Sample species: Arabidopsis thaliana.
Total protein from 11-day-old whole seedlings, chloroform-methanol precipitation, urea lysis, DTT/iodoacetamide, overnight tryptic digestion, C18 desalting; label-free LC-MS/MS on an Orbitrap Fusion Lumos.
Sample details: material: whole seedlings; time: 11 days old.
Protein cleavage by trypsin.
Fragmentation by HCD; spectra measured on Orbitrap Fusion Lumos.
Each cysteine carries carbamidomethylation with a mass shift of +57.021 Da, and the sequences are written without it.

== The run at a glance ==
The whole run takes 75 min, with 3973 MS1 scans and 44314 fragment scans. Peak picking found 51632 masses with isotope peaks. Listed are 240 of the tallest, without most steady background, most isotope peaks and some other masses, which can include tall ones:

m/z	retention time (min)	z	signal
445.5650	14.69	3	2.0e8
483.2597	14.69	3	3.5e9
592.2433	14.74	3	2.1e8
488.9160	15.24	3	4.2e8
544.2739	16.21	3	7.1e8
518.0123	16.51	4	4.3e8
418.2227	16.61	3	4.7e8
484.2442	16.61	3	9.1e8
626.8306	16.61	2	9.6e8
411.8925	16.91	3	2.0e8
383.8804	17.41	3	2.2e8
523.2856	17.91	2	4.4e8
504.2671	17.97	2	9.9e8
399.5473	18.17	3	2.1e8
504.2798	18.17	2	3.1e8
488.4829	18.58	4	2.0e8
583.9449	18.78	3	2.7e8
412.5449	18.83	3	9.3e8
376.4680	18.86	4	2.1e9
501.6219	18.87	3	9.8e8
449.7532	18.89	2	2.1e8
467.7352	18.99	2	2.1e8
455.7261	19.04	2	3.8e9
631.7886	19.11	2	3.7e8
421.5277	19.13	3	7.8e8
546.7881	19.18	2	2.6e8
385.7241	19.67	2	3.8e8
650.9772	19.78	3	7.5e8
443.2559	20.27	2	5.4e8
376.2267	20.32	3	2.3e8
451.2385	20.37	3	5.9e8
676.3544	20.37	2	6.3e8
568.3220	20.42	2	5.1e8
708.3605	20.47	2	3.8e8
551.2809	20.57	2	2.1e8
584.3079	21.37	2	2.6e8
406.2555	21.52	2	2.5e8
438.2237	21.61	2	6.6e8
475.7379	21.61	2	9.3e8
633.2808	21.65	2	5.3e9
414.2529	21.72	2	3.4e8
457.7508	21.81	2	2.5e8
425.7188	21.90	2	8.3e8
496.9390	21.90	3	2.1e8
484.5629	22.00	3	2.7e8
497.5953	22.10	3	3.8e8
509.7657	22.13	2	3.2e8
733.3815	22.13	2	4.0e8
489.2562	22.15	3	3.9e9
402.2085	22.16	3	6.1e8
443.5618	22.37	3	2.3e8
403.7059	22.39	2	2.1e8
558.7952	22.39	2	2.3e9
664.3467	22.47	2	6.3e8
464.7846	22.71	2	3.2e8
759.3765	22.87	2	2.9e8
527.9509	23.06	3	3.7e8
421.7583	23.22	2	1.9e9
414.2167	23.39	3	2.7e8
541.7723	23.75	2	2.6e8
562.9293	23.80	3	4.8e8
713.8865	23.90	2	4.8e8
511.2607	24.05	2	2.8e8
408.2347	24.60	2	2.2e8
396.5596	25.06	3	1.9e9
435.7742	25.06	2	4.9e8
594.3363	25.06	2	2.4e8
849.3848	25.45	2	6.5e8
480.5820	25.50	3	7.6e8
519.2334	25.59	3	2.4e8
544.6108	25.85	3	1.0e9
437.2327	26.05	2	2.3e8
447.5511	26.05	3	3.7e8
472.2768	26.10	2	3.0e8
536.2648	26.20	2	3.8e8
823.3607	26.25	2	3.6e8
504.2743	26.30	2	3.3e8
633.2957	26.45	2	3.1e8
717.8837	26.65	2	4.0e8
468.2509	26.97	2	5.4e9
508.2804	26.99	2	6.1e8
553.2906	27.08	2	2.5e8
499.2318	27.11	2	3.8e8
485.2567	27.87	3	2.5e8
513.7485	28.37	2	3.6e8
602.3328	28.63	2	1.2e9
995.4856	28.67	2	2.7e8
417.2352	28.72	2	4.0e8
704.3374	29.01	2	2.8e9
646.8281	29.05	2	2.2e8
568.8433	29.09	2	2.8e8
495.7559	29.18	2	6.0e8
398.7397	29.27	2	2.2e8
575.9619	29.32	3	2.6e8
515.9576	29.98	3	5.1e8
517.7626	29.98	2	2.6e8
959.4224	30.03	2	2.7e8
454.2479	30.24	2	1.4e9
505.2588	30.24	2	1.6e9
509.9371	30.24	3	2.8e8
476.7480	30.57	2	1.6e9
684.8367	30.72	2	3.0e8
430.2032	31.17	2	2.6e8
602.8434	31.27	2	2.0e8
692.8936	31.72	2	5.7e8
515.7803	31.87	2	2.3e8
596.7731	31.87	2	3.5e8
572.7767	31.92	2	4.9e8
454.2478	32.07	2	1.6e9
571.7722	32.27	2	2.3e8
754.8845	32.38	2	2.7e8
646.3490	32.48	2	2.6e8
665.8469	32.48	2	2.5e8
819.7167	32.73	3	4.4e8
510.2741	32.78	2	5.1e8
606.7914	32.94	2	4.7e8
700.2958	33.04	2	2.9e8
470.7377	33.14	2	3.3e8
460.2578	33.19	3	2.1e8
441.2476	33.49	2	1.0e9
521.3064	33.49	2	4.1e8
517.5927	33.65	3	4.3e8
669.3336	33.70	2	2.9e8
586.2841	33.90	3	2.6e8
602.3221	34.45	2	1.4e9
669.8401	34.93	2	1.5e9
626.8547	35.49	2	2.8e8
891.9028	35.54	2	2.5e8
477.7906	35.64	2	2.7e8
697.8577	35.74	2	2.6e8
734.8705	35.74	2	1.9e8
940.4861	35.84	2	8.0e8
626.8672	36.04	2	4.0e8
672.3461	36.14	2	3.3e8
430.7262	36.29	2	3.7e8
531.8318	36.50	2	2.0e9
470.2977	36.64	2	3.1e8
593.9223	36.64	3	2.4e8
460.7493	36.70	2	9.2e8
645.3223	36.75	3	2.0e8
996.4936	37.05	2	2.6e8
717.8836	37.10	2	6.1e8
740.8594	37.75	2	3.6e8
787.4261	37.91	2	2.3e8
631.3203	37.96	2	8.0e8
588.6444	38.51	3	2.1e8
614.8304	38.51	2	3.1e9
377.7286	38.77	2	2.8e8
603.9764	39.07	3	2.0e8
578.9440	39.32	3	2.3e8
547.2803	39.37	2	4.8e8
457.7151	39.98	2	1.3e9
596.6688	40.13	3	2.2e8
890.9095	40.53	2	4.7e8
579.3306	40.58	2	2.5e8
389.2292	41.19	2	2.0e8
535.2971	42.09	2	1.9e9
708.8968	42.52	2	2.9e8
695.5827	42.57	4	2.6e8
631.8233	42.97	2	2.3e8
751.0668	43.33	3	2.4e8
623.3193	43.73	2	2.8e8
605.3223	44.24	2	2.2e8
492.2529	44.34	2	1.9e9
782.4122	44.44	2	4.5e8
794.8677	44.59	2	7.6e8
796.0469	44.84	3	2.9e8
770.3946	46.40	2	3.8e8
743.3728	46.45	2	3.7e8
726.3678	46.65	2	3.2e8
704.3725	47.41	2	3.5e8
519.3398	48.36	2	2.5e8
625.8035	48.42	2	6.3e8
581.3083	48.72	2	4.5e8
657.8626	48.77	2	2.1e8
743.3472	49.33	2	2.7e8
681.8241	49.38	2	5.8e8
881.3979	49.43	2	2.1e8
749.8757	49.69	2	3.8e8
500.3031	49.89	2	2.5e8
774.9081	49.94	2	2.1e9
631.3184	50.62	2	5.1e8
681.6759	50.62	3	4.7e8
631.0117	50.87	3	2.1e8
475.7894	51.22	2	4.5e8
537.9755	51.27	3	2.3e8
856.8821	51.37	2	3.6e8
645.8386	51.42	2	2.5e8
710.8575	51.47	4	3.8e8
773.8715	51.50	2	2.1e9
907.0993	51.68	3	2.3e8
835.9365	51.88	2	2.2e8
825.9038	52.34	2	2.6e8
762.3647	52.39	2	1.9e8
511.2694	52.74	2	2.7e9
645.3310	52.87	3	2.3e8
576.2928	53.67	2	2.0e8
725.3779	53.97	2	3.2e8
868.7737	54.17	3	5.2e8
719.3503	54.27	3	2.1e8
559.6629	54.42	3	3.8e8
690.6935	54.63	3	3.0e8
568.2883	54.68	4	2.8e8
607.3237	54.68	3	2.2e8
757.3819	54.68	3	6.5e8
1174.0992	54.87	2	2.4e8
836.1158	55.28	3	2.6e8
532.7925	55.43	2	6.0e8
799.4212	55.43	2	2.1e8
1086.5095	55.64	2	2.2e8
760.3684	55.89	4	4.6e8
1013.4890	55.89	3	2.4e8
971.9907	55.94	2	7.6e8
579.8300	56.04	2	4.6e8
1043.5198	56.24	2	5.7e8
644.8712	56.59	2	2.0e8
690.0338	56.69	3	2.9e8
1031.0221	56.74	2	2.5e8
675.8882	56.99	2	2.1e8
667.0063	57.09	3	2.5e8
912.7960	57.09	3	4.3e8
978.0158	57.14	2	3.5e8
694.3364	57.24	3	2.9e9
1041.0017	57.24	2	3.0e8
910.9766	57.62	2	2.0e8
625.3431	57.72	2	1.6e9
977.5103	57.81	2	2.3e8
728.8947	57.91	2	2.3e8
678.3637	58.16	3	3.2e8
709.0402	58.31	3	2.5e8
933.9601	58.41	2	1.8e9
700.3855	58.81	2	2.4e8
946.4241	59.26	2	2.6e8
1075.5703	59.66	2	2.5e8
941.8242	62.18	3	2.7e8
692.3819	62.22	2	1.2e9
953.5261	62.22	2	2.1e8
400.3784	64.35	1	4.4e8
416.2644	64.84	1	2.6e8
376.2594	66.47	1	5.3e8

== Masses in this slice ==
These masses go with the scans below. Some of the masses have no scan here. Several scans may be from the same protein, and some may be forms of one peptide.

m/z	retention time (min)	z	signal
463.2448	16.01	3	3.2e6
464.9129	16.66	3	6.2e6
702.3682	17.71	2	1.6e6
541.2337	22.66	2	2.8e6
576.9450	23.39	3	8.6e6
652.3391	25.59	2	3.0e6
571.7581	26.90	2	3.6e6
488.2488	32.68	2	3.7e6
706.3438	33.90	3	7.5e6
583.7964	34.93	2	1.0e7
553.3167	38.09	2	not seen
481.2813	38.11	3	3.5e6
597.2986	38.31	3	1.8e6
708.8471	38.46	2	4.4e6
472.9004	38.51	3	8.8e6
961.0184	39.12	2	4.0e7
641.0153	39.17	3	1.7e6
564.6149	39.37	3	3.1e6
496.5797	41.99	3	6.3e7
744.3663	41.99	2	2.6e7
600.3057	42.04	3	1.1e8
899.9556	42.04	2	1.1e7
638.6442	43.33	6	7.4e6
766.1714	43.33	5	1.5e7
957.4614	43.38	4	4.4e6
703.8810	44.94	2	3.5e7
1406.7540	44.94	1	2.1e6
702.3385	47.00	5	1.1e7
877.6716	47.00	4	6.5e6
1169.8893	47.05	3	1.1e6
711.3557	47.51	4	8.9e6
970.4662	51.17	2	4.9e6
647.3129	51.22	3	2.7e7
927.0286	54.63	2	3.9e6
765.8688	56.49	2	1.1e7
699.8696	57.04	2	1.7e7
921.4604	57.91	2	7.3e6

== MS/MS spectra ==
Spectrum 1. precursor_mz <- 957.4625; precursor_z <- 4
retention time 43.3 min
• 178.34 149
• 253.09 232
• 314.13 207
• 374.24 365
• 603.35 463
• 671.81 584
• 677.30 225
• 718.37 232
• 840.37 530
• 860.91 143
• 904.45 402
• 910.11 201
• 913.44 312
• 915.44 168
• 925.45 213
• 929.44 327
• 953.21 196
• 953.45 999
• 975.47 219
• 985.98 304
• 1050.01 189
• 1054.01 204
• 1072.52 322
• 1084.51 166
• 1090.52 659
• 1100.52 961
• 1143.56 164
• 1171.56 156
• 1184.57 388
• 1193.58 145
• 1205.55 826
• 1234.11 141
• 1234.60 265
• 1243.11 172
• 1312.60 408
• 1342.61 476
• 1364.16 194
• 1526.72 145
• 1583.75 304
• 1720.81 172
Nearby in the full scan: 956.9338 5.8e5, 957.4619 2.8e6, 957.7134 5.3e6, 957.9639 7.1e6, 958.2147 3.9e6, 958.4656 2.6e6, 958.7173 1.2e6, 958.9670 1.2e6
Assignments:
int HD 253.09
int PDT 314.13
y4 374.24
y6 603.35
y12++ 671.81
b5 677.30
y7 718.37
b6 840.37
b14++ 860.91
y8 904.45
a7 925.45
b15++ 929.44
parent-NH3++++ 953.21
b7 953.45
b16++ 985.98
b17++ 1050.01
y19++ 1054.01
a8 1072.52
b18-H2O++ 1084.51
y10 1090.52
b8 1100.52
b20-H2O++ 1184.57
b20++ 1193.58
y11 1205.55
b21-H2O++ 1234.11
b21-NH3++ 1234.60
b21++ 1243.11
b10 1312.60
y12 1342.61
y25++ 1364.16
b12 1526.72
b13 1583.75
b14 1720.81
Interpretation: YRNENYLFPDTIGHHIQSVTVHDGEWDTQGGIK (99%)
Source protein: Bet v I/Major latex protein domain-containing protein (AN1_LOCUS14129, A0A654FB49)

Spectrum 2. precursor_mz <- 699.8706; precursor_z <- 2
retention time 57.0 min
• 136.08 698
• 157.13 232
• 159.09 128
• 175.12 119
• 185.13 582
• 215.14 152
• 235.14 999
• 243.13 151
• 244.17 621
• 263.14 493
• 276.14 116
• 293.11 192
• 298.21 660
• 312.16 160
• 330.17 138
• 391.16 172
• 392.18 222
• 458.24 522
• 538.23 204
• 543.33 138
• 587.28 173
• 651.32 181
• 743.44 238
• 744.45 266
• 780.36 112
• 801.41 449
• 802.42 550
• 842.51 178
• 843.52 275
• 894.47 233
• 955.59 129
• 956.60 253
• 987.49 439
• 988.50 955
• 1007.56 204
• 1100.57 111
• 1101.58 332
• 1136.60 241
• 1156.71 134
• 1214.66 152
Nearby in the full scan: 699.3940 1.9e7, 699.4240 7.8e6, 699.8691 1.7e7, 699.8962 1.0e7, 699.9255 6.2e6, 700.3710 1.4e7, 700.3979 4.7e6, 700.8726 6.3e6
Assignments:
immonium Y 136.08
a2 235.14
y2 244.17
b2 263.14
int DFQ 391.16
b3 392.18
int DFQF 538.23
y7 894.47
y8 1007.56
y9 1136.60
Interpretation: VYEIDFQFIPK (90%)
Source protein: Bet v I/Major latex protein domain-containing protein (AN1_LOCUS14129, A0A654FB49)
Probable second peptide in the scan: AILLWTLEPGER (2+), giving y1 175.12, b2 185.13, b3 298.21, y4 458.24, y5 587.28, y7 801.41, y8 987.49, y9 1100.57

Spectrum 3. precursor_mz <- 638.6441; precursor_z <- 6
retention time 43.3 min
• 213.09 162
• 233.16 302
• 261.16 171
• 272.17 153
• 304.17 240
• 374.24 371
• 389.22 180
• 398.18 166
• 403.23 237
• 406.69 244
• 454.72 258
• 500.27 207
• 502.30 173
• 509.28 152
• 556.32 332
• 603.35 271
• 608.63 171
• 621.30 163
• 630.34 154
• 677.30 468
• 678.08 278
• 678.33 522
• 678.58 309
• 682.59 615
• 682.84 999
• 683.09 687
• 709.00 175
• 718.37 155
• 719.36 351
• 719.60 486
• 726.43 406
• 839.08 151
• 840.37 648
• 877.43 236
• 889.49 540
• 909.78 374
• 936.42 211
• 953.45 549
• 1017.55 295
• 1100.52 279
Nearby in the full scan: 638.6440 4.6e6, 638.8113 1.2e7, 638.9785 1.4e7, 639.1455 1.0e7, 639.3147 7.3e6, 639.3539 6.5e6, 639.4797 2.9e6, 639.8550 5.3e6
The same neutral mass as scan 1, at another charge and at about the same time. The peaks in common include scan 1's b5, b6, b7, b8, y4, y6 and y7.
Assignments:
y4 374.24
y5 502.30
y6 603.35
int PDTIGH 621.30
b5 677.30
y7 718.37
y23+++ 839.08
b6 840.37
y24+++ 877.43
y25+++ 909.78
b7-NH3 936.42
b7 953.45
b8 1100.52
Interpretation: YRNENYLFPDTIGHHIQSVTVHDGEWDTQGGIK (90%)
Source protein: Bet v I/Major latex protein domain-containing protein (AN1_LOCUS14129, A0A654FB49)

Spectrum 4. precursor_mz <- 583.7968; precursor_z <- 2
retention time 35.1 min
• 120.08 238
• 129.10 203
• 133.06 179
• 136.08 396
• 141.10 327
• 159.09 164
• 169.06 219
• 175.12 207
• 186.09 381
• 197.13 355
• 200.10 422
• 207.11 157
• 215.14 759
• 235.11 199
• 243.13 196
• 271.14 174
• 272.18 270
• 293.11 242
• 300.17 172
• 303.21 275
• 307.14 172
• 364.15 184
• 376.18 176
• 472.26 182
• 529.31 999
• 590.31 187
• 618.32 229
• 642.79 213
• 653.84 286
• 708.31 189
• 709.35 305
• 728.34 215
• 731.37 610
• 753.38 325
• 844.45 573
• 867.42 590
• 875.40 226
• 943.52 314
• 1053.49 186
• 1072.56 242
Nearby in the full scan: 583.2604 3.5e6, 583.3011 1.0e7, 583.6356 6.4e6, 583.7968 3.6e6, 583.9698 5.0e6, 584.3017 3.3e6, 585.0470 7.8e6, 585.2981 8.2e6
Assignments:
y1-H2O 129.10
immonium Y 136.08
immonium W 159.09
a2 272.18
b2 300.17
y4 376.18
y6 590.31
y7 753.38
y8 867.42
y9 1053.49
Interpretation: IWNYTLGDGK (99%)
Source protein: Bet v I/Major latex protein domain-containing protein (AN1_LOCUS14129, A0A654FB49)
Probable second peptide in the scan: ELAQAYEVLSDPEKR (3+), giving y1 175.12, b2 243.13, y2 303.21, y4 529.31, y6 731.37, y7 844.45, y8 943.52, y9 1072.56

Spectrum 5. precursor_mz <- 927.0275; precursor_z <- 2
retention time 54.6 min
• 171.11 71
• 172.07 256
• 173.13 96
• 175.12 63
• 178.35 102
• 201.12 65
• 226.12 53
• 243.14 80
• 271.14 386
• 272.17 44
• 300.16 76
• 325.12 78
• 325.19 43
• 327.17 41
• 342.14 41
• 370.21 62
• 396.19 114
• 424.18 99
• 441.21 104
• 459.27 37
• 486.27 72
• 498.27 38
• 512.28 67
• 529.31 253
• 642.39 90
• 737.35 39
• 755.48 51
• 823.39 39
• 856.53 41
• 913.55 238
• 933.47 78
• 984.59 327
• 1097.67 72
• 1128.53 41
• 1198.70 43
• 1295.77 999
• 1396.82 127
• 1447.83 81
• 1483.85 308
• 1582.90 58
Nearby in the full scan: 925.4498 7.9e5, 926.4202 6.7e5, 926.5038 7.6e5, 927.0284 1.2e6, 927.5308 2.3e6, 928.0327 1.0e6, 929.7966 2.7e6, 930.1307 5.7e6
Assignments:
b2 172.07
int VT-CO 173.13
y1 175.12
int VT 201.12
a3 243.14
b3 271.14
int TPT 300.16
b4 370.21
y5-NH3 512.28
y5 529.31
y6 642.39
y7 755.48
y8 856.53
y9 913.55
y10 984.59
y11 1097.67
y13 1295.77
y14 1396.82
y15 1483.85
Interpretation: GNVVSTPTIAGTILPGVTR (99%)
Source protein: Methionine aminotransferase BCAT4 (BCAT4, Q9LE06)

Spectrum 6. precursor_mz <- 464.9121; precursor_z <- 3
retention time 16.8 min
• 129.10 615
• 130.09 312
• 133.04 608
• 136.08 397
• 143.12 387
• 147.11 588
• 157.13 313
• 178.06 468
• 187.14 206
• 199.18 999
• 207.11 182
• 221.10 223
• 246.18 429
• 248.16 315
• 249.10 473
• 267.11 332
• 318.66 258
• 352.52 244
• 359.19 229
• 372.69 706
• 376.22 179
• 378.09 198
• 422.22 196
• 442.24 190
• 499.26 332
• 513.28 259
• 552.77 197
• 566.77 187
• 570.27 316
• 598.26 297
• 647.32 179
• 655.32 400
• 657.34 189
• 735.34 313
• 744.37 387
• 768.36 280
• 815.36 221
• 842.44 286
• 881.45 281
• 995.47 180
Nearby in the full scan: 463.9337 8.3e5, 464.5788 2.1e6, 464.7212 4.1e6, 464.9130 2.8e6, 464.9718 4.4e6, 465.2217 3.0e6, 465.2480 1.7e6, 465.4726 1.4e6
Assignments:
y1-H2O 129.10
y1-NH3 130.09
y1 147.11
y2 246.18
b2-H2O 249.10
b2 267.11
b7-NH3++ 372.69
y7++ 422.22
int PNRDD 598.26
b7-NH3 744.37
Interpretation: EHLGLPNRDDVK (85%)
Source protein: Phosphomethylpyrimidine synthase, chloroplastic (THIC, O82392)
Probable second peptide in the scan: RGLDGHVMEHLK (3+), giving b4 442.24, b5 499.26, y5 657.34, b9 995.47

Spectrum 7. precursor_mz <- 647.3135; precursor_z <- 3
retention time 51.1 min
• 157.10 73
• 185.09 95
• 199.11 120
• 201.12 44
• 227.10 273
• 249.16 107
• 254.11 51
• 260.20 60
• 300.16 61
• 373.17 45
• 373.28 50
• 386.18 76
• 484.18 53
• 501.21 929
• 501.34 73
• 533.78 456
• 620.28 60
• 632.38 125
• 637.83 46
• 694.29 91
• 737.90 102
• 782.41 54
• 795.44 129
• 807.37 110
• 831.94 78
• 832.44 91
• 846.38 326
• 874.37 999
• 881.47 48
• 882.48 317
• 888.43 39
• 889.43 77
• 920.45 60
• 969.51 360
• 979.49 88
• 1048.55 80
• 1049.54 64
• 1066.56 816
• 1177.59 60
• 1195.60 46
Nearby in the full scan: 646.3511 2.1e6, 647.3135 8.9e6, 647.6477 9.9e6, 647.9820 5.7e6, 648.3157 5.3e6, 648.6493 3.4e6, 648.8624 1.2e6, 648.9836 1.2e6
Assignments:
int PS-CO 157.10
int PS 185.09
int PE-CO 199.11
int PE 227.10
y2 260.20
b6++ 373.17
y3 373.28
b3 386.18
b4-NH3 484.18
b4 501.21
y4 501.34
y9++ 533.78
y5 632.38
y11-H2O++ 637.83
int PSSYMQ 694.29
y6 795.44
a7 846.38
b7 874.37
y7 882.48
y8 969.51
y9-H2O 1048.55
y9-NH3 1049.54
y9 1066.56
y10-H2O 1177.59
y10 1195.60
Interpretation: RNDDFPEPSSYMQLLK (99%)
Source protein: Bet v I/Major latex protein domain-containing protein (AN1_LOCUS14129, A0A654FB49)

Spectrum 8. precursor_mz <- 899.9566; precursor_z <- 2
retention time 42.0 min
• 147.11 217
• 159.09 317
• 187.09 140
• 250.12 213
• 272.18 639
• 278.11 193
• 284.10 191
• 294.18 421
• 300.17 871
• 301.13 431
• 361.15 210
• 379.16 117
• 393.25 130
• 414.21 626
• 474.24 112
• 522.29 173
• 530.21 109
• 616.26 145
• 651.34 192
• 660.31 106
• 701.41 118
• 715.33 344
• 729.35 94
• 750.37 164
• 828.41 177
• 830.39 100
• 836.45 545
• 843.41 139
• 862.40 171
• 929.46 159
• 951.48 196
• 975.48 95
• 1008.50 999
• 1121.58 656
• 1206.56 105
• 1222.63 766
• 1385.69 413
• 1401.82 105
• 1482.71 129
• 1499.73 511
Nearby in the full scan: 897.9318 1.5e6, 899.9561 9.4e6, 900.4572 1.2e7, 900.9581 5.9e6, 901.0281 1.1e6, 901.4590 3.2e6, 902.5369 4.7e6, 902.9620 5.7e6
Against scan 4, the neutral mass is about 632.32 Da heavier. Recurring here: scan 4's b2. Shifted by that mass: that scan's y4 to 1008.50 (y9 here), y6 to 1222.63 (y11 here), y7 to 1385.69 (y12 here), y8 to 1499.73 (y13 here).
Assignments:
y1 147.11
immonium W 159.09
int NY-CO 250.12
a2 272.18
int NY 278.11
y2 294.18
b2 300.17
int WN 301.13
int NYT-H2O 361.15
int NYT 379.16
y3 393.25
b3 414.21
y4 522.29
y5 651.34
b5-H2O 660.31
y13++ 750.37
y7 836.45
y14++ 843.41
y8 951.48
y9 1008.50
y10 1121.58
y11 1222.63
y12 1385.69
y13-NH3 1482.71
y13 1499.73
Interpretation: IWNYTLGDGKEEVFK (99%)
Source protein: Bet v I/Major latex protein domain-containing protein (AN1_LOCUS14129, A0A654FB49)

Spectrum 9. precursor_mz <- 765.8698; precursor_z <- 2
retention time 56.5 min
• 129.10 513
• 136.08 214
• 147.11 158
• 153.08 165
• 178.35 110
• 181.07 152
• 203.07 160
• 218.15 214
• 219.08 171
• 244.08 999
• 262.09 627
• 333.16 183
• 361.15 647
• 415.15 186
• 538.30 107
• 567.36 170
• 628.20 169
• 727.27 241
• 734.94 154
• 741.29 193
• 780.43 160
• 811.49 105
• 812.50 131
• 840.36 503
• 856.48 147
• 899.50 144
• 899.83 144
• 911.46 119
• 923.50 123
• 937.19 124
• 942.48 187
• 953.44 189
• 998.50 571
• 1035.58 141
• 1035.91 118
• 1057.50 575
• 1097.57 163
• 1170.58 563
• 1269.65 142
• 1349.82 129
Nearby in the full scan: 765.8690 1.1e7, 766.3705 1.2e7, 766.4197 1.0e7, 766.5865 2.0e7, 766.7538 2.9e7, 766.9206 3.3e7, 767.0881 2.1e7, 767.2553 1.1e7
Assignments:
y2 218.15
b2-H2O 244.08
b2 262.09
a3 333.16
b3 361.15
y5 567.36
y8 942.48
y9 1057.50
y10 1170.58
y11 1269.65
Interpretation: [Carbamyl]-SMVIDMEDHVLKA (75%)
Source protein: Bet v I/Major latex protein domain-containing protein (AN1_LOCUS14129, A0A654FB49), if the peptide is right

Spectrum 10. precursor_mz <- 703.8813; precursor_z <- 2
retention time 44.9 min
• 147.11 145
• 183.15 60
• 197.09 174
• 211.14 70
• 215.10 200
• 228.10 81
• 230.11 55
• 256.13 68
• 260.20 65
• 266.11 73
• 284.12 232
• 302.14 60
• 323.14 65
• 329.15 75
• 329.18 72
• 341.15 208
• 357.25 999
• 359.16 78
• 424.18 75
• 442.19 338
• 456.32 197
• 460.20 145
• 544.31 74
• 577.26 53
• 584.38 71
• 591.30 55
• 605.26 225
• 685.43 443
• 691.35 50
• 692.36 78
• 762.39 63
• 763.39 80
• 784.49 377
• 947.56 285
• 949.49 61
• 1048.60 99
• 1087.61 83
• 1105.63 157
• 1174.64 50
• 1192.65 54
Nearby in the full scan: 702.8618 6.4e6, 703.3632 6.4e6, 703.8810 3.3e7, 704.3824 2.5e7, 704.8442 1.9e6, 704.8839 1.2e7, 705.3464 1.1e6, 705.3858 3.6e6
Assignments:
y1 147.11
int PL-CO 183.15
b2-H2O 197.09
int PL 211.14
b2 215.10
int TQ 230.11
y2 260.20
b3-H2O 284.12
b3 302.14
int VTQ 329.18
b4-H2O 341.15
y3 357.25
b4 359.16
b5-H2O 442.19
y4 456.32
b5 460.20
y10-H2O++ 544.31
y5 584.38
b6-H2O 605.26
y6 685.43
y7 784.49
y8 947.56
y9 1048.60
y10-H2O 1087.61
y10 1105.63
y11-H2O 1174.64
y11 1192.65
Interpretation: [Acetyl]-ATSGTYVTQVPLK (99%)
Source protein: Bet v I/Major latex protein domain-containing protein (AN1_LOCUS14129, A0A654FB49)

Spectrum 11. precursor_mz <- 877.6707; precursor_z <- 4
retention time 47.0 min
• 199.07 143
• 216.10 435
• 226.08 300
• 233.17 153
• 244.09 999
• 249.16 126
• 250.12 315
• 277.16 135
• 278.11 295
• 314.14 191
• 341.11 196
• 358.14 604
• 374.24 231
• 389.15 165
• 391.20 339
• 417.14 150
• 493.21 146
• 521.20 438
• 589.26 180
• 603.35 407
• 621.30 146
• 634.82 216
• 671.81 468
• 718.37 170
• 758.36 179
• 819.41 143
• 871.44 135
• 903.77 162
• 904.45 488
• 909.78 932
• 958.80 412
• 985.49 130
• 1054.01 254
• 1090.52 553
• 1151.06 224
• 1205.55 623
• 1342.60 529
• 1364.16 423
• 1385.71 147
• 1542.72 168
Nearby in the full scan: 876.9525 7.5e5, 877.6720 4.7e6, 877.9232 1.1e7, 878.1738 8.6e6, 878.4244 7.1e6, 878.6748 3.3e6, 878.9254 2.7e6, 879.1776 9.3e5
Compared with scan 1, the neutral mass is about 319.17 Da lighter. Recurring here: scan 1's y7, y8, y10, y11, y12, y12++, y19++ and y25++. Shifted by that mass: scan 1's b5 to 358.14 (b3 here), b6 to 521.20 (b4 here).
Assignments:
a2 216.10
b2-H2O 226.08
b2 244.09
int YL-CO 249.16
int NY-CO 250.12
int YL 277.16
int NY 278.11
int PDT 314.14
b3-NH3 341.11
b3 358.14
y4 374.24
int NYL 391.20
a4 493.21
b4 521.20
y6 603.35
int PDTIGH 621.30
y12++ 671.81
y7 718.37
y8 904.45
y25+++ 909.78
y26+++ 958.80
y18++ 985.49
y19++ 1054.01
y10 1090.52
y21++ 1151.06
y11 1205.55
y12 1342.60
y25++ 1364.16
y14 1542.72
Interpretation: NENYLFPDTIGHHIQSVTVHDGEWDTQGGIK (99%)
Source protein: Bet v I/Major latex protein domain-containing protein (AN1_LOCUS14129, A0A654FB49)

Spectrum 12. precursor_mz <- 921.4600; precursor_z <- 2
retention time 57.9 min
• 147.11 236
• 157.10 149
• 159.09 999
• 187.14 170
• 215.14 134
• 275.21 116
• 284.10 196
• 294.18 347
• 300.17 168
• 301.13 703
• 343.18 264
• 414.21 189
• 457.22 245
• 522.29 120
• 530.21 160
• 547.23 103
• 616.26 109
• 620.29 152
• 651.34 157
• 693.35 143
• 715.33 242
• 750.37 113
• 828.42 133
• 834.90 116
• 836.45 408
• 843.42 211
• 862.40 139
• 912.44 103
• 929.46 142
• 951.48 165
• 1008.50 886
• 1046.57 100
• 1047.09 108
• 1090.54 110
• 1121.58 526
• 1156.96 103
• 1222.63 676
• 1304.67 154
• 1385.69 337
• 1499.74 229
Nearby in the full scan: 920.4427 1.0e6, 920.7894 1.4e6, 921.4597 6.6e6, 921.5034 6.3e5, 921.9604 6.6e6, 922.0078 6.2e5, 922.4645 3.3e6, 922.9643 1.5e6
Compared with scan 8, the neutral mass is about 43.01 Da heavier. The peaks in common include scan 8's y8, y9, y10, y11, y12, y13, y13++ and y14++. Moved by the same mass: that scan's b2 to 343.18, b3 to 457.22.
Assignments:
y1 147.11
b1 157.10
immonium W 159.09
int TL-CO 187.14
int TL 215.14
y2 294.18
int WN 301.13
b2 343.18
b3 457.22
y4 522.29
b4 620.29
y5 651.34
y12++ 693.35
y13++ 750.37
y14-NH3++ 834.90
y7 836.45
y14++ 843.42
y8 951.48
y9 1008.50
y10 1121.58
y11 1222.63
y12 1385.69
y13 1499.74
Interpretation: [Carbamyl]-IWNYTLGDGKEEVFK (85%)
Source protein: Bet v I/Major latex protein domain-containing protein (AN1_LOCUS14129, A0A654FB49)

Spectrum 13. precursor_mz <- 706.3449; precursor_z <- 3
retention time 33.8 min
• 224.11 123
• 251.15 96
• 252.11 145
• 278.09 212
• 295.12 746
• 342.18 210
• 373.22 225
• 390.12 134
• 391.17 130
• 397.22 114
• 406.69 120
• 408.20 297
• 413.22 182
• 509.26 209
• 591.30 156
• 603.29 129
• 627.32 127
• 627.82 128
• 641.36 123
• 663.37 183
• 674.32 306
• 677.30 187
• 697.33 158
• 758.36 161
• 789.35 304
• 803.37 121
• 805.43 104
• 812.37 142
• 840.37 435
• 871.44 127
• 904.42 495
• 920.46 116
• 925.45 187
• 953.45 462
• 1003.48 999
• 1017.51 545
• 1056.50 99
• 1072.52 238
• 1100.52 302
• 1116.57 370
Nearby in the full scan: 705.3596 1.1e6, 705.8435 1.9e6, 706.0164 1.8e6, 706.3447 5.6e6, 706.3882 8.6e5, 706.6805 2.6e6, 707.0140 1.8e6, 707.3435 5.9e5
Relative to scan 1, this peptide measures about 1709.81 Da lighter. The peaks in common include scan 1's b5, b6, b7 and b8. Shifted by that mass, divided by the ion's charge: that scan's y25++ to 509.26 (y9++ here).
Assignments:
y3 397.22
y9++ 509.26
y5 591.30
b5 677.30
y7 805.43
a6 812.37
b6 840.37
y8 920.46
a7 925.45
b7 953.45
y9 1017.51
a8 1072.52
b8 1100.52
Interpretation: YRNENYLFPDTIGHHIQ (99%)
Source protein: Bet v I/Major latex protein domain-containing protein (AN1_LOCUS14129, A0A654FB49)

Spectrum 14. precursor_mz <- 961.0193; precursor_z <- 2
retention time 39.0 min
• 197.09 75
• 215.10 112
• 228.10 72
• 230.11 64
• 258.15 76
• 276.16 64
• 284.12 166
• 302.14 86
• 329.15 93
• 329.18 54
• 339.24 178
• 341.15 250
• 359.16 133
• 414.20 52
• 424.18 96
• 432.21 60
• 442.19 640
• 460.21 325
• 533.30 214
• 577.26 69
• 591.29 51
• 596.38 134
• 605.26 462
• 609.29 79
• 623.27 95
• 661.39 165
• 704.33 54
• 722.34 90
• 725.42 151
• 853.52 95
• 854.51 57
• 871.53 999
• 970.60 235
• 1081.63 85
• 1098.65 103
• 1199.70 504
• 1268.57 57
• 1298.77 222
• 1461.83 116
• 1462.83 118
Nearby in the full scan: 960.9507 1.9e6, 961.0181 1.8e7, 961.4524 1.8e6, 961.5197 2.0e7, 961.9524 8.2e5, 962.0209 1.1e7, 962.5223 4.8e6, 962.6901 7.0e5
Relative to scan 10, this peptide measures about 514.28 Da heavier. Shared peaks include scan 10's b2, b3, b4 and b5. Moved by the same mass: scan 10's y1 to 661.39 (y6 here), y3 to 871.53 (y8 here), y4 to 970.60 (y9 here), y5 to 1098.65 (y10 here), y6 to 1199.70 (y11 here).
Assignments:
b2-H2O 197.09
b2 215.10
int TQ 230.11
y2-H2O 258.15
y2 276.16
b3-H2O 284.12
b3 302.14
int VTQ 329.18
int PLK 339.24
b4-H2O 341.15
b4 359.16
a5 432.21
b5-H2O 442.19
b5 460.21
y5 533.30
int PLKGTV 596.38
b6-H2O 605.26
b6 623.27
y6 661.39
b7-H2O 704.33
b7 722.34
y8-H2O 853.52
y8-NH3 854.51
y8 871.53
y9 970.60
y10-NH3 1081.63
y10 1098.65
y11 1199.70
y12 1298.77
y13 1461.83
y13 13C 1462.83
Interpretation: [Acetyl]-ATSGTYVTQVPLKGTVEK (99%)
Source protein: Bet v I/Major latex protein domain-containing protein (AN1_LOCUS14129, A0A654FB49)

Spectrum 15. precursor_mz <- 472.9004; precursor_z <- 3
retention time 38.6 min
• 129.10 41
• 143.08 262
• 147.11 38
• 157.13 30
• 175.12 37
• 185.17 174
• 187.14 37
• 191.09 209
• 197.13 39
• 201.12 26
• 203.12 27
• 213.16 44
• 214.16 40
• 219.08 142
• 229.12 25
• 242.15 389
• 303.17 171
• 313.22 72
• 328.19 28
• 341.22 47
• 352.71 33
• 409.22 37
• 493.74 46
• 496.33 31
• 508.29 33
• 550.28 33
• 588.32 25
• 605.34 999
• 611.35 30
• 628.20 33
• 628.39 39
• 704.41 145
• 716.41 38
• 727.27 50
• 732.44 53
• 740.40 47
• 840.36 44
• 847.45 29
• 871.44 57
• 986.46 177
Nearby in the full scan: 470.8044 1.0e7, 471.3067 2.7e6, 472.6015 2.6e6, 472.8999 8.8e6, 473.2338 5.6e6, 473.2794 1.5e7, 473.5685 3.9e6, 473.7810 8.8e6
Assignments:
y1-H2O 129.10
y1 147.11
a2 191.09
b2 219.08
int VID 328.19
y8++ 493.74
y4 496.33
y9++ 550.28
y5 611.35
y6 740.40
y7 871.44
y8 986.46
Interpretation: SMVIDMEDHVLK (99%)
Source protein: Bet v I/Major latex protein domain-containing protein (AN1_LOCUS14129, A0A654FB49)

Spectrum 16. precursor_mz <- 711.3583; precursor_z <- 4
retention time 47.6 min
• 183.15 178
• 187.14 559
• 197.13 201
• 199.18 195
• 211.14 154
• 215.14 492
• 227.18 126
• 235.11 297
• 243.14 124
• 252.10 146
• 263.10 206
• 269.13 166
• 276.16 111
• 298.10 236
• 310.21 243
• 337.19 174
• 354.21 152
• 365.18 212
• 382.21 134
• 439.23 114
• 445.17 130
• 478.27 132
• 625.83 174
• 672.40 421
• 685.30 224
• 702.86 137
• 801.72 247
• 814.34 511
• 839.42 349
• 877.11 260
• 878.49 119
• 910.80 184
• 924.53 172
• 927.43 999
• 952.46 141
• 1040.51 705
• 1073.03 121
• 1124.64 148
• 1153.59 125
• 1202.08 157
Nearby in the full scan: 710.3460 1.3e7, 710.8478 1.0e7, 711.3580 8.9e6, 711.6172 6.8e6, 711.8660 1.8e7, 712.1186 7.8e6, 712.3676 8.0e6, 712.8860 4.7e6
Assignments: no ion series assigned
Interpretation: unidentified

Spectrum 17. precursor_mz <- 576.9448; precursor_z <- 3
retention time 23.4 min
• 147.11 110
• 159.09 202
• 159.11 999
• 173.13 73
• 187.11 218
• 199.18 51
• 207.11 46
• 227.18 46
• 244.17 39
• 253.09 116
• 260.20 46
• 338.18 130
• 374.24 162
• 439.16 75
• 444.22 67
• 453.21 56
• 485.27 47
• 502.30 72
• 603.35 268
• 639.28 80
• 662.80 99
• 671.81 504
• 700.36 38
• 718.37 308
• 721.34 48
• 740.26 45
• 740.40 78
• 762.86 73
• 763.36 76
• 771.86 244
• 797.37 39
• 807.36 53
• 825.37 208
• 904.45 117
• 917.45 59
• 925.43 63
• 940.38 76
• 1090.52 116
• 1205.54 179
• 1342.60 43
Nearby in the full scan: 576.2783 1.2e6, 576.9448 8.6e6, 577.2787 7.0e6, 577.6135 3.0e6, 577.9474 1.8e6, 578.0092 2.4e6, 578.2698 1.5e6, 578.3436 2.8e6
Relative to scan 11, this peptide measures about 1778.84 Da lighter. Recurring here: scan 11's y4, y6, y7, y8, y10, y11, y12 and y12++.
Assignments:
y1 147.11
immonium W 159.09
y3++ 159.11
b2 187.11
int HD 253.09
y2 260.20
int TVH 338.18
y4 374.24
int HDGE 439.16
y8-NH3++ 444.22
int TVHD 453.21
y5-NH3 485.27
y5 502.30
y6 603.35
y12-H2O++ 662.80
y12++ 671.81
y7-H2O 700.36
y7 718.37
y13++ 721.34
y14-H2O++ 762.86
y14-H2O++ 13C 763.36
y14++ 771.86
b8-H2O 807.36
b8 825.37
y8 904.45
y10 1090.52
y11 1205.54
y12 1342.60
Interpretation: SVTVHDGEWDTQGGIK (99%)
Source protein: Bet v I/Major latex protein domain-containing protein (AN1_LOCUS14129, A0A654FB49)

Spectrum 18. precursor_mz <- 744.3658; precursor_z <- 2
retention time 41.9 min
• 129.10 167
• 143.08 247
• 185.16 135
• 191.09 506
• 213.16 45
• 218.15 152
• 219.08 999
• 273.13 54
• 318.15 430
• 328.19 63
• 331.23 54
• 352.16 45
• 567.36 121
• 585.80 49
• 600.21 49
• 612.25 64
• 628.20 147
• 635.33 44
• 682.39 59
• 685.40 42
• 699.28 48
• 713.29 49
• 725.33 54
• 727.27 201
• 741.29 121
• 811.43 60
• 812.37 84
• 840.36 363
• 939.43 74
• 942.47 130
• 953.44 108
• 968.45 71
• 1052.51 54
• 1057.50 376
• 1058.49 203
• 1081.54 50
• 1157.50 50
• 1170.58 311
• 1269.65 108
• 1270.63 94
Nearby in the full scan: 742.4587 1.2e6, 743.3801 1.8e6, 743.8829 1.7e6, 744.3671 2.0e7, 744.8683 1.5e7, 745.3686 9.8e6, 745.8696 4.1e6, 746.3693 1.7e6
Compared with scan 15, the neutral mass is about 71.04 Da heavier. The peaks in common include scan 15's b2. Moved by the same mass: scan 15's y1 to 218.15 (y2 here), y4 to 567.36 (y5 here), y5 to 682.39 (y6 here), y6 to 811.43 (y7 here), y7 to 942.47 (y8 here).
Assignments:
int VI-CO 185.16
a2 191.09
int VI 213.16
y2 218.15
b2 219.08
b3 318.15
int VID 328.19
y3 331.23
int DHV 352.16
y5 567.36
y10++ 585.80
y11++ 635.33
y6 682.39
y7 811.43
y8 942.47
y9 1057.50
b10 1157.50
y10 1170.58
y11 1269.65
Interpretation: SMVIDMEDHVLKA (99%)
Source protein: Bet v I/Major latex protein domain-containing protein (AN1_LOCUS14129, A0A654FB49)

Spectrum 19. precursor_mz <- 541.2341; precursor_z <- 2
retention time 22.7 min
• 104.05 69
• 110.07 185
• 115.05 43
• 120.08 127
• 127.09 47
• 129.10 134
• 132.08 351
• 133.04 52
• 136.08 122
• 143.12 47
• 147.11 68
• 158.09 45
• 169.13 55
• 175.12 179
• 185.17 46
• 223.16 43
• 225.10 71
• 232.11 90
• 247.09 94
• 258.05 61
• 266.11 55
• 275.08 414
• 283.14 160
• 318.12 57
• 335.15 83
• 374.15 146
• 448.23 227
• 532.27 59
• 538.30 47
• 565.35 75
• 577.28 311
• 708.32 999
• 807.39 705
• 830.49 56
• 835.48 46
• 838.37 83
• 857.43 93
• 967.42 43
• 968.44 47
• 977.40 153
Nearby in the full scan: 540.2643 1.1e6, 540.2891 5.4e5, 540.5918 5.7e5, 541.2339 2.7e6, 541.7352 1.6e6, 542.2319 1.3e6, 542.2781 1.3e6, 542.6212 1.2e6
Assignments:
immonium M 104.05
immonium C(cam) 133.04
y1-NH3 158.09
y1 175.12
a2 247.09
b2-NH3 258.05
b2 275.08
y2-NH3 318.12
y2 335.15
b3 374.15
y3 448.23
y4 577.28
y5 708.32
y6 807.39
y7 967.42
Interpretation: NCVMELCR (99%)
Source protein: Methionine aminotransferase BCAT4 (BCAT4, Q9LE06)

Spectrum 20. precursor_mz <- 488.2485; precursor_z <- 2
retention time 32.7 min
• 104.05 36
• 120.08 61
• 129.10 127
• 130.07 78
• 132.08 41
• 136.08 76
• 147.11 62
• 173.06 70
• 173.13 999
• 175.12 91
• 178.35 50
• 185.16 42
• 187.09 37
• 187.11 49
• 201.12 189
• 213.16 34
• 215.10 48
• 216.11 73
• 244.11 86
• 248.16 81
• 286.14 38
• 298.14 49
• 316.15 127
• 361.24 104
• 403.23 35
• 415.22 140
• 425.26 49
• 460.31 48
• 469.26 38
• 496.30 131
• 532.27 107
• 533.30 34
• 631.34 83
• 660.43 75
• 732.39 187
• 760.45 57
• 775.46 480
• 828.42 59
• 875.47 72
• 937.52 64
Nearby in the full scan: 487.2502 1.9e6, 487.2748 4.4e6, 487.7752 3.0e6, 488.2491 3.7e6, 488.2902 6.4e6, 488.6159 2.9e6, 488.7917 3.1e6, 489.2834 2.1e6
Assignments:
y1 175.12
a2 216.11
b2 244.11
y3 403.23
y4 532.27
y5 631.34
y6 732.39
Interpretation: GWTVEIDR (99%)
Source protein: Methionine aminotransferase BCAT4 (BCAT4, Q9LE06)
Probable second peptide in the scan: SIDSLVITK (2+), giving y1 147.11, b2 201.12, y2 248.16, b3 316.15, y3 361.24, y4 460.31, y6 660.43, y7 775.46

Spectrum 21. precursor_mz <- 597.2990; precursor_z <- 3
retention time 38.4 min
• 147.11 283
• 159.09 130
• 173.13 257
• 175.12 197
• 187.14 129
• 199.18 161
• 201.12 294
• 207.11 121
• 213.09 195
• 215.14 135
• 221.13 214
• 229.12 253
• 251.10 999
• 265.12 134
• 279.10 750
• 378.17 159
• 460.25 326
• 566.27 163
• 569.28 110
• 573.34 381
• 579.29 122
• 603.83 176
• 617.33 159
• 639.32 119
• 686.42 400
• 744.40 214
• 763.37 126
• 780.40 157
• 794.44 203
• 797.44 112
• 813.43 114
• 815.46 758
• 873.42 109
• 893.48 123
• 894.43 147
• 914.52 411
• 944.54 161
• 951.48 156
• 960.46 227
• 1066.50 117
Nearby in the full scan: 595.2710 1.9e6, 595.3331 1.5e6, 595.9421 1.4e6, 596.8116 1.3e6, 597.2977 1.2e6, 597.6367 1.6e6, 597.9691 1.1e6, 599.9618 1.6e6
Assignments: no ion series assigned
Interpretation: unknown

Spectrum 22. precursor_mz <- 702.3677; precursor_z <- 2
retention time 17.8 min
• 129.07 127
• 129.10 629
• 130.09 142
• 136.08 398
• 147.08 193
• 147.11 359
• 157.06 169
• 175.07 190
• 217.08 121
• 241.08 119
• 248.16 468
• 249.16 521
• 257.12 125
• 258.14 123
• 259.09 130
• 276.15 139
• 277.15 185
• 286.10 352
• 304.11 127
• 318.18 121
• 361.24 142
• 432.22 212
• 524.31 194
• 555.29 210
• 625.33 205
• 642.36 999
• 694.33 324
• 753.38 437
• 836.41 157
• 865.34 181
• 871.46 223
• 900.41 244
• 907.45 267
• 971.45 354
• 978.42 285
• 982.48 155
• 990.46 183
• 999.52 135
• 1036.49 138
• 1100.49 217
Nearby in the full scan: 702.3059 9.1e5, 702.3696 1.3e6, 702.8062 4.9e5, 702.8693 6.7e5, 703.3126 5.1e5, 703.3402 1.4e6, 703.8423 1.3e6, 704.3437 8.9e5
Assignments:
y1-H2O 129.10
y1-NH3 130.09
immonium Y 136.08
y1 147.11
a2 249.16
int QQ 257.12
b2 277.15
y3 318.18
y4 432.22
y10-H2O++ 555.29
y6-NH3 625.33
y6 642.36
y7-NH3 753.38
y8 871.46
y9 999.52
Interpretation: YLQQTQPLNNGK (99%)
Source protein: Xylulose kinase 2 (XK2, Q949W8)

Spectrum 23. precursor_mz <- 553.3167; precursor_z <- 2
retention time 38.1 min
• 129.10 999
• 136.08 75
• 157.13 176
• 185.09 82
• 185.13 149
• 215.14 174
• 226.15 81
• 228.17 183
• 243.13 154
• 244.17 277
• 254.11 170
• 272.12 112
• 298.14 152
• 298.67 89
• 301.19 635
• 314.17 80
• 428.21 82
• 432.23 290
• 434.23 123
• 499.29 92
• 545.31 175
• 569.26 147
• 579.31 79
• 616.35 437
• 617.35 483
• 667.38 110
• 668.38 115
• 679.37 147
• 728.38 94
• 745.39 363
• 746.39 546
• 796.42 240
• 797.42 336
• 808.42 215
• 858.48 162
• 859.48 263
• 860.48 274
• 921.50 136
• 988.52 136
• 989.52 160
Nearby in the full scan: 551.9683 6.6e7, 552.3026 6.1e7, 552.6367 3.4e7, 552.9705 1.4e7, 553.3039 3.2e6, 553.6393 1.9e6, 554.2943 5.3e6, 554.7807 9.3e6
Assignments:
y1-H2O 129.10
a2 157.13
b2 185.13
y6 679.37
y7 808.42
y8 921.50
Interpretation: ALIEGQFLSK (90%)
Source protein: Xylulose kinase 2 (XK2, Q949W8)
Probable second peptide in the scan: VKPSSPAELEALMGPK (3+), giving b2 228.17, y2 244.17, y3 301.19, y4 432.23, b5 499.29, y5 545.31, y6 616.35, b7 667.38, y7 745.39, b8 796.42, y8 858.48

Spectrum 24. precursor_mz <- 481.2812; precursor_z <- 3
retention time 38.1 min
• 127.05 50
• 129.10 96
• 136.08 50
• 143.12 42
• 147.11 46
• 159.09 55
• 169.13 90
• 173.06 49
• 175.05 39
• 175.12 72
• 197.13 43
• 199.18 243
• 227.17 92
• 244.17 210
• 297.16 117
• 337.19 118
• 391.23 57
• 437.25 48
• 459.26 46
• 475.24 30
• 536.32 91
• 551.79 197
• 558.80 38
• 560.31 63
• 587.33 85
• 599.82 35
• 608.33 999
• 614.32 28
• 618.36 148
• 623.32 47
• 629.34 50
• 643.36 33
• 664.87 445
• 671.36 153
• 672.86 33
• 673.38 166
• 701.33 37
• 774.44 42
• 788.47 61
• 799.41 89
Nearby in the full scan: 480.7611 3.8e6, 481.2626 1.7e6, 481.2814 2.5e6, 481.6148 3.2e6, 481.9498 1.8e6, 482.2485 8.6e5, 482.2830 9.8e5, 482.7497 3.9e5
Assignments:
y1 175.12
a2 199.18
b2 227.17
y9++ 551.79
y5 587.33
y10-NH3++ 599.82
y10++ 608.33
y11++ 664.87
y7 799.41
Interpretation: ILLFRPDQNGLR (99%)
Source protein: Methionine aminotransferase BCAT4 (BCAT4, Q9LE06)

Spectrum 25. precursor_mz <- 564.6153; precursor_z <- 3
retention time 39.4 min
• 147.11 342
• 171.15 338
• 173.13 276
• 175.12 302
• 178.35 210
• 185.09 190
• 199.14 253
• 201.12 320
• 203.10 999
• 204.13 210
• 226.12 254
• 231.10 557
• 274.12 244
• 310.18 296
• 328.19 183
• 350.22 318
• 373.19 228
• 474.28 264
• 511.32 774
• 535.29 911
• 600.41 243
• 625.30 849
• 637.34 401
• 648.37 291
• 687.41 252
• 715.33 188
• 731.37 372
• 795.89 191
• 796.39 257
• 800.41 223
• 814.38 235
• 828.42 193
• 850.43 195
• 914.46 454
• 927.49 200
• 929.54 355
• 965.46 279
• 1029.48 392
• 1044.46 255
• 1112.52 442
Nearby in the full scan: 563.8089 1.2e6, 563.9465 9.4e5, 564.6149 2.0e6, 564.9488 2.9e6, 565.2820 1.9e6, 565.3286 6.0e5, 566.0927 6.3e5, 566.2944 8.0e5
Assignments:
y1 147.11
a2 203.10
int PQ 226.12
b2 231.10
y2 310.18
int LVH 350.22
y4 535.29
y10++ 625.30
y5 648.37
y12++ 731.37
y13++ 795.89
y13++ 13C 796.39
y7 850.43
y8 965.46
b9 1044.46
y9 1112.52
Interpretation: TELVHFDSDLPQYK (99%)
Source protein: Xylulose kinase 2 (XK2, Q949W8)

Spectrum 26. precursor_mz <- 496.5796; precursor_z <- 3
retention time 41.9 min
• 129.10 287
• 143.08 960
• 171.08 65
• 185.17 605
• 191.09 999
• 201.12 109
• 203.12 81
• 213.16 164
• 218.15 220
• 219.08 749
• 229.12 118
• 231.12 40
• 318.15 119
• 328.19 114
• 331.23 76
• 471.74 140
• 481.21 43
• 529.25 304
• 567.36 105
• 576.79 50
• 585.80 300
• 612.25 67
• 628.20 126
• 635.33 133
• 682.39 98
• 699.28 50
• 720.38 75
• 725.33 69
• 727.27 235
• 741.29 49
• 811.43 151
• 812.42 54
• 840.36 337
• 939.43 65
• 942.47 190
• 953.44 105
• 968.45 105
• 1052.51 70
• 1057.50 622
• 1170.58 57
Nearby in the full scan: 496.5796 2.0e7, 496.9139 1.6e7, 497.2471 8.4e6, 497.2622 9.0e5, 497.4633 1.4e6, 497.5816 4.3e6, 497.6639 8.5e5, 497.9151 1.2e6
Same neutral mass as scan 18, at another charge and at about the same time. Recurring here: scan 18's y5, y6, y7, y8, y9, y10, y10++ and y11++.
Assignments:
int VI-CO 185.17
a2 191.09
y2-NH3 201.12
int MV-CO 203.12
int VI 213.16
y2 218.15
b2 219.08
int ID 229.12
int MV 231.12
b3 318.15
int VID 328.19
y3 331.23
y8++ 471.74
int EDHV 481.21
y9++ 529.25
y5 567.36
y10-H2O++ 576.79
y10++ 585.80
y11++ 635.33
y6 682.39
y7 811.43
y8 942.47
y9 1057.50
y10 1170.58
Interpretation: SMVIDMEDHVLKA (99%)
Source protein: Bet v I/Major latex protein domain-containing protein (AN1_LOCUS14129, A0A654FB49)

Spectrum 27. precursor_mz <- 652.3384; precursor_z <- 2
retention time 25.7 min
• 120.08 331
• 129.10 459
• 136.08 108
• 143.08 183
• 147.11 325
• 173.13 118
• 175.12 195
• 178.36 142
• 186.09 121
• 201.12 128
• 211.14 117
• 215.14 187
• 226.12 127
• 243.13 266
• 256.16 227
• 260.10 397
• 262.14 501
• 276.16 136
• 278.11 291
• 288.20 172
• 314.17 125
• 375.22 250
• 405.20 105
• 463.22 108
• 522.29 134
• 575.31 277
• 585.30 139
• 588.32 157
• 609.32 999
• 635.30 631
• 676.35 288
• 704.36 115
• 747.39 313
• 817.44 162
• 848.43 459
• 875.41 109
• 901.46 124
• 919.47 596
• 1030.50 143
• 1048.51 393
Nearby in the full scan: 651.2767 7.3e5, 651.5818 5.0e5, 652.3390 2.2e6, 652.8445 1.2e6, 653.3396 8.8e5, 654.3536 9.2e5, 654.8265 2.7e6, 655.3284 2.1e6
Assignments:
y1-H2O 129.10
b2 143.08
y1 147.11
b3 256.16
int ALE 314.17
y3 405.20
y5 575.31
y6 676.35
y7 747.39
y8 848.43
y9-H2O 901.46
y9 919.47
y10-H2O 1030.50
y10 1048.51
Interpretation: AALEATATGLEEK (99%)
Source protein: Xylulose kinase 2 (XK2, Q949W8)

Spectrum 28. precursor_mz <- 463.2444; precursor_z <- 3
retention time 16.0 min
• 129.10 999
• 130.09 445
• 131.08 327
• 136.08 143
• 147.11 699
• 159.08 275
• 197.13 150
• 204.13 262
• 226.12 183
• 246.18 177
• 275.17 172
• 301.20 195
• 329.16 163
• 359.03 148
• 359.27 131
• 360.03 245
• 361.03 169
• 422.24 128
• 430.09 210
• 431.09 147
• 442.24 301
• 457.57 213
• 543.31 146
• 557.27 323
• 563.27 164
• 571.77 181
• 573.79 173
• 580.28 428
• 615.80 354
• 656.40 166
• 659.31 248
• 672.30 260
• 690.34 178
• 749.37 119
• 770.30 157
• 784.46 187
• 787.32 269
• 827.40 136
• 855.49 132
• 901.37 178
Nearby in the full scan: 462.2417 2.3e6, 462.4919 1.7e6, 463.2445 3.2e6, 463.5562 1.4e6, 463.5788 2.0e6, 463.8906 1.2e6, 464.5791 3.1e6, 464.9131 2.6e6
Assignments:
y1-H2O 129.10
y1-NH3 130.09
y1 147.11
y2 246.18
y5++ 301.20
b2 329.16
y3 359.27
b3 442.24
parent-NH3+++ 457.57
b4 557.27
b9-NH3++ 563.27
b9++ 571.77
b5 672.30
b6-NH3 770.30
b6 787.32
b7 901.37
Interpretation: [Carbamyl]-REIDDDNKIVK (85%)
Source protein: Bet v I/Major latex protein domain-containing protein (AN1_LOCUS14129, A0A654FB49)

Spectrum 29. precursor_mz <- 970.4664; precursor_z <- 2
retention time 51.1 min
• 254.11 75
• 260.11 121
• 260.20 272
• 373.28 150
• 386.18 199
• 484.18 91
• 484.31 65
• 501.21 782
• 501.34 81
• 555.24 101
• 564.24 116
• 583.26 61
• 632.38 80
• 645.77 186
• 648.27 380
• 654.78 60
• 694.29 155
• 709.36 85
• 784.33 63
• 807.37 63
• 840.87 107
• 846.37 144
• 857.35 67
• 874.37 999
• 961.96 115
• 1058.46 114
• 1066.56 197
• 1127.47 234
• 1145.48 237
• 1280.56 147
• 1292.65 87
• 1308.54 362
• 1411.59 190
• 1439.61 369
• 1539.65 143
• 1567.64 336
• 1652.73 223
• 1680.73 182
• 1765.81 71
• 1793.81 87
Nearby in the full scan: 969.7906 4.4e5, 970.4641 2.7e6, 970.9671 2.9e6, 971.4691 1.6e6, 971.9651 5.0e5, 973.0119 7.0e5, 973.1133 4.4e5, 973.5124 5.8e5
The same neutral mass as scan 7, in a different charge state and at about the same time. Recurring here: that scan's b3, b4, b7, y2, y3, y4, y5 and y9.
Assignments:
int MQ 260.11
y2 260.20
y3 373.28
b3 386.18
b4-NH3 484.18
y4-NH3 484.31
b4 501.21
y4 501.34
b10-H2O++ 564.24
y5 632.38
b11-H2O++ 645.77
b5 648.27
b11++ 654.78
int PSSYMQ 694.29
b13++ 784.33
b14++ 840.87
a7 846.37
b7-NH3 857.35
b7 874.37
parent-NH3++ 961.96
b9 1058.46
y9 1066.56
b10-H2O 1127.47
b10 1145.48
a11 1280.56
y11 1292.65
b11 1308.54
a13 1539.65
b13 1567.64
b14 1680.73
y15-H2O 1765.81
b15 1793.81
Interpretation: RNDDFPEPSSYMQLLK (99%)
Source protein: Bet v I/Major latex protein domain-containing protein (AN1_LOCUS14129, A0A654FB49)

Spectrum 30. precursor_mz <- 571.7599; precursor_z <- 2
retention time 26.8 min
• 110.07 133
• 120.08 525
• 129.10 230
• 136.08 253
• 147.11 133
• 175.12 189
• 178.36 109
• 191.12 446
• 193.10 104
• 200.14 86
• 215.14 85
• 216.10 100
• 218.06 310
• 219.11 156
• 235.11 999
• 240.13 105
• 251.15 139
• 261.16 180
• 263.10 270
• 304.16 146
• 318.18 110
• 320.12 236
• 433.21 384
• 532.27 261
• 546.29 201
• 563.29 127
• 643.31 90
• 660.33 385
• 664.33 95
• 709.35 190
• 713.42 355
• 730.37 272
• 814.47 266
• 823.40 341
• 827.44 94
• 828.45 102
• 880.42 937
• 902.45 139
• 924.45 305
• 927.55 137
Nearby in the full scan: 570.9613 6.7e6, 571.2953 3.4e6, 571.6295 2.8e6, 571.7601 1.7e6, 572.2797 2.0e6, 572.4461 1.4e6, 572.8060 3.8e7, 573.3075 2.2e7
Assignments:
immonium F 120.08
immonium Y 136.08
y1 175.12
a2 235.11
b2 263.10
y2 304.16
b3 320.12
y3 433.21
y4 532.27
y5 660.33
y6 823.40
y7 880.42
Interpretation: DFGYQVEER (99%)
Source protein: Methionine aminotransferase BCAT4 (BCAT4, Q9LE06)

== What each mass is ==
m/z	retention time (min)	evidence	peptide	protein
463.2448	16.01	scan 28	[Carbamyl]-REIDDDNKIVK	Bet v I/Major latex protein domain-containing protein (A0A654FB49)
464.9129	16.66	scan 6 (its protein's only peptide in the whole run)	EHLGLPNRDDVK	THIC (rests on one peptide)
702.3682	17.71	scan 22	YLQQTQPLNNGK	XK2
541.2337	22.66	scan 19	NCVMELCR	BCAT4
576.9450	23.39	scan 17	SVTVHDGEWDTQGGIK	Bet v I/Major latex protein domain-containing protein (A0A654FB49)
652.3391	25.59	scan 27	AALEATATGLEEK	XK2
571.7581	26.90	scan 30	DFGYQVEER	BCAT4
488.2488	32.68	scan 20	GWTVEIDR	BCAT4
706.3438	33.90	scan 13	YRNENYLFPDTIGHHIQ	Bet v I/Major latex protein domain-containing protein (A0A654FB49)
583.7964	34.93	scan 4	IWNYTLGDGK	Bet v I/Major latex protein domain-containing protein (A0A654FB49)
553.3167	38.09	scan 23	ALIEGQFLSK	XK2
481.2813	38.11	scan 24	ILLFRPDQNGLR	BCAT4
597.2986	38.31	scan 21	unknown	-
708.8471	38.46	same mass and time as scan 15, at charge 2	SMVIDMEDHVLK	Bet v I/Major latex protein domain-containing protein (A0A654FB49)
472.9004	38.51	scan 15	SMVIDMEDHVLK	Bet v I/Major latex protein domain-containing protein (A0A654FB49)
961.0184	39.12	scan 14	[Acetyl]-ATSGTYVTQVPLKGTVEK	Bet v I/Major latex protein domain-containing protein (A0A654FB49)
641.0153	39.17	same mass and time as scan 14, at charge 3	[Acetyl]-ATSGTYVTQVPLKGTVEK	Bet v I/Major latex protein domain-containing protein (A0A654FB49)
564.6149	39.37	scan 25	TELVHFDSDLPQYK	XK2
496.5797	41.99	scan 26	SMVIDMEDHVLKA	Bet v I/Major latex protein domain-containing protein (A0A654FB49)
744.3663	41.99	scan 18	SMVIDMEDHVLKA	Bet v I/Major latex protein domain-containing protein (A0A654FB49)
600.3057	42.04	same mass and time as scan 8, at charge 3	IWNYTLGDGKEEVFK	Bet v I/Major latex protein domain-containing protein (A0A654FB49)
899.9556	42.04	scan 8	IWNYTLGDGKEEVFK	Bet v I/Major latex protein domain-containing protein (A0A654FB49)
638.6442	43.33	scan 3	YRNENYLFPDTIGHHIQSVTVHDGEWDTQGGIK	Bet v I/Major latex protein domain-containing protein (A0A654FB49)
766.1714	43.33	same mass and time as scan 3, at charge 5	YRNENYLFPDTIGHHIQSVTVHDGEWDTQGGIK	Bet v I/Major latex protein domain-containing protein (A0A654FB49)
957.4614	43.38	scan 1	YRNENYLFPDTIGHHIQSVTVHDGEWDTQGGIK	Bet v I/Major latex protein domain-containing protein (A0A654FB49)
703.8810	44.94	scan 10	[Acetyl]-ATSGTYVTQVPLK	Bet v I/Major latex protein domain-containing protein (A0A654FB49)
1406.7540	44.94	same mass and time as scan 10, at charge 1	[Acetyl]-ATSGTYVTQVPLK	Bet v I/Major latex protein domain-containing protein (A0A654FB49)
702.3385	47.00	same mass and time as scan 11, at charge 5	NENYLFPDTIGHHIQSVTVHDGEWDTQGGIK	Bet v I/Major latex protein domain-containing protein (A0A654FB49)
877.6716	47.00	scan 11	NENYLFPDTIGHHIQSVTVHDGEWDTQGGIK	Bet v I/Major latex protein domain-containing protein (A0A654FB49)
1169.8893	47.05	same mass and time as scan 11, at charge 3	NENYLFPDTIGHHIQSVTVHDGEWDTQGGIK	Bet v I/Major latex protein domain-containing protein (A0A654FB49)
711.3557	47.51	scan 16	unknown	-
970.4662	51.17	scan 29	RNDDFPEPSSYMQLLK	Bet v I/Major latex protein domain-containing protein (A0A654FB49)
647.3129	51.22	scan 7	RNDDFPEPSSYMQLLK	Bet v I/Major latex protein domain-containing protein (A0A654FB49)
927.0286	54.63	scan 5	GNVVSTPTIAGTILPGVTR	BCAT4
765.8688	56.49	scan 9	[Carbamyl]-SMVIDMEDHVLKA (uncertain)	Bet v I/Major latex protein domain-containing protein (A0A654FB49), if the peptide is right
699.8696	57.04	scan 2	VYEIDFQFIPK	Bet v I/Major latex protein domain-containing protein (A0A654FB49)
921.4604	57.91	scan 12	[Carbamyl]-IWNYTLGDGKEEVFK	Bet v I/Major latex protein domain-containing protein (A0A654FB49)

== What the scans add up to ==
- Scans 1, 2, 3, 4, 7, 8, 10, 11, 12, 13, 14, 15, 17, 18, 26, 28 and 29: 13 peptides of Bet v I/Major latex protein domain-containing protein (AN1_LOCUS14129, A0A654FB49). These scans cover residues 2-19, 24-71, 74-84, 98-108 and 124-152 of its 152 residues. Scan 9 may belong here too.
- Scans 5, 19, 20, 24 and 30: 5 peptides of Methionine aminotransferase BCAT4 (BCAT4, Q9LE06). These scans cover residues 86-97, 245-280 and 345-352 of its 354 residues.
- Scans 22, 23, 25 and 27: 4 peptides of Xylulose kinase 2 (XK2, Q949W8). These scans cover residues 36-49, 235-247, 365-376 and 426-435 of its 558 residues.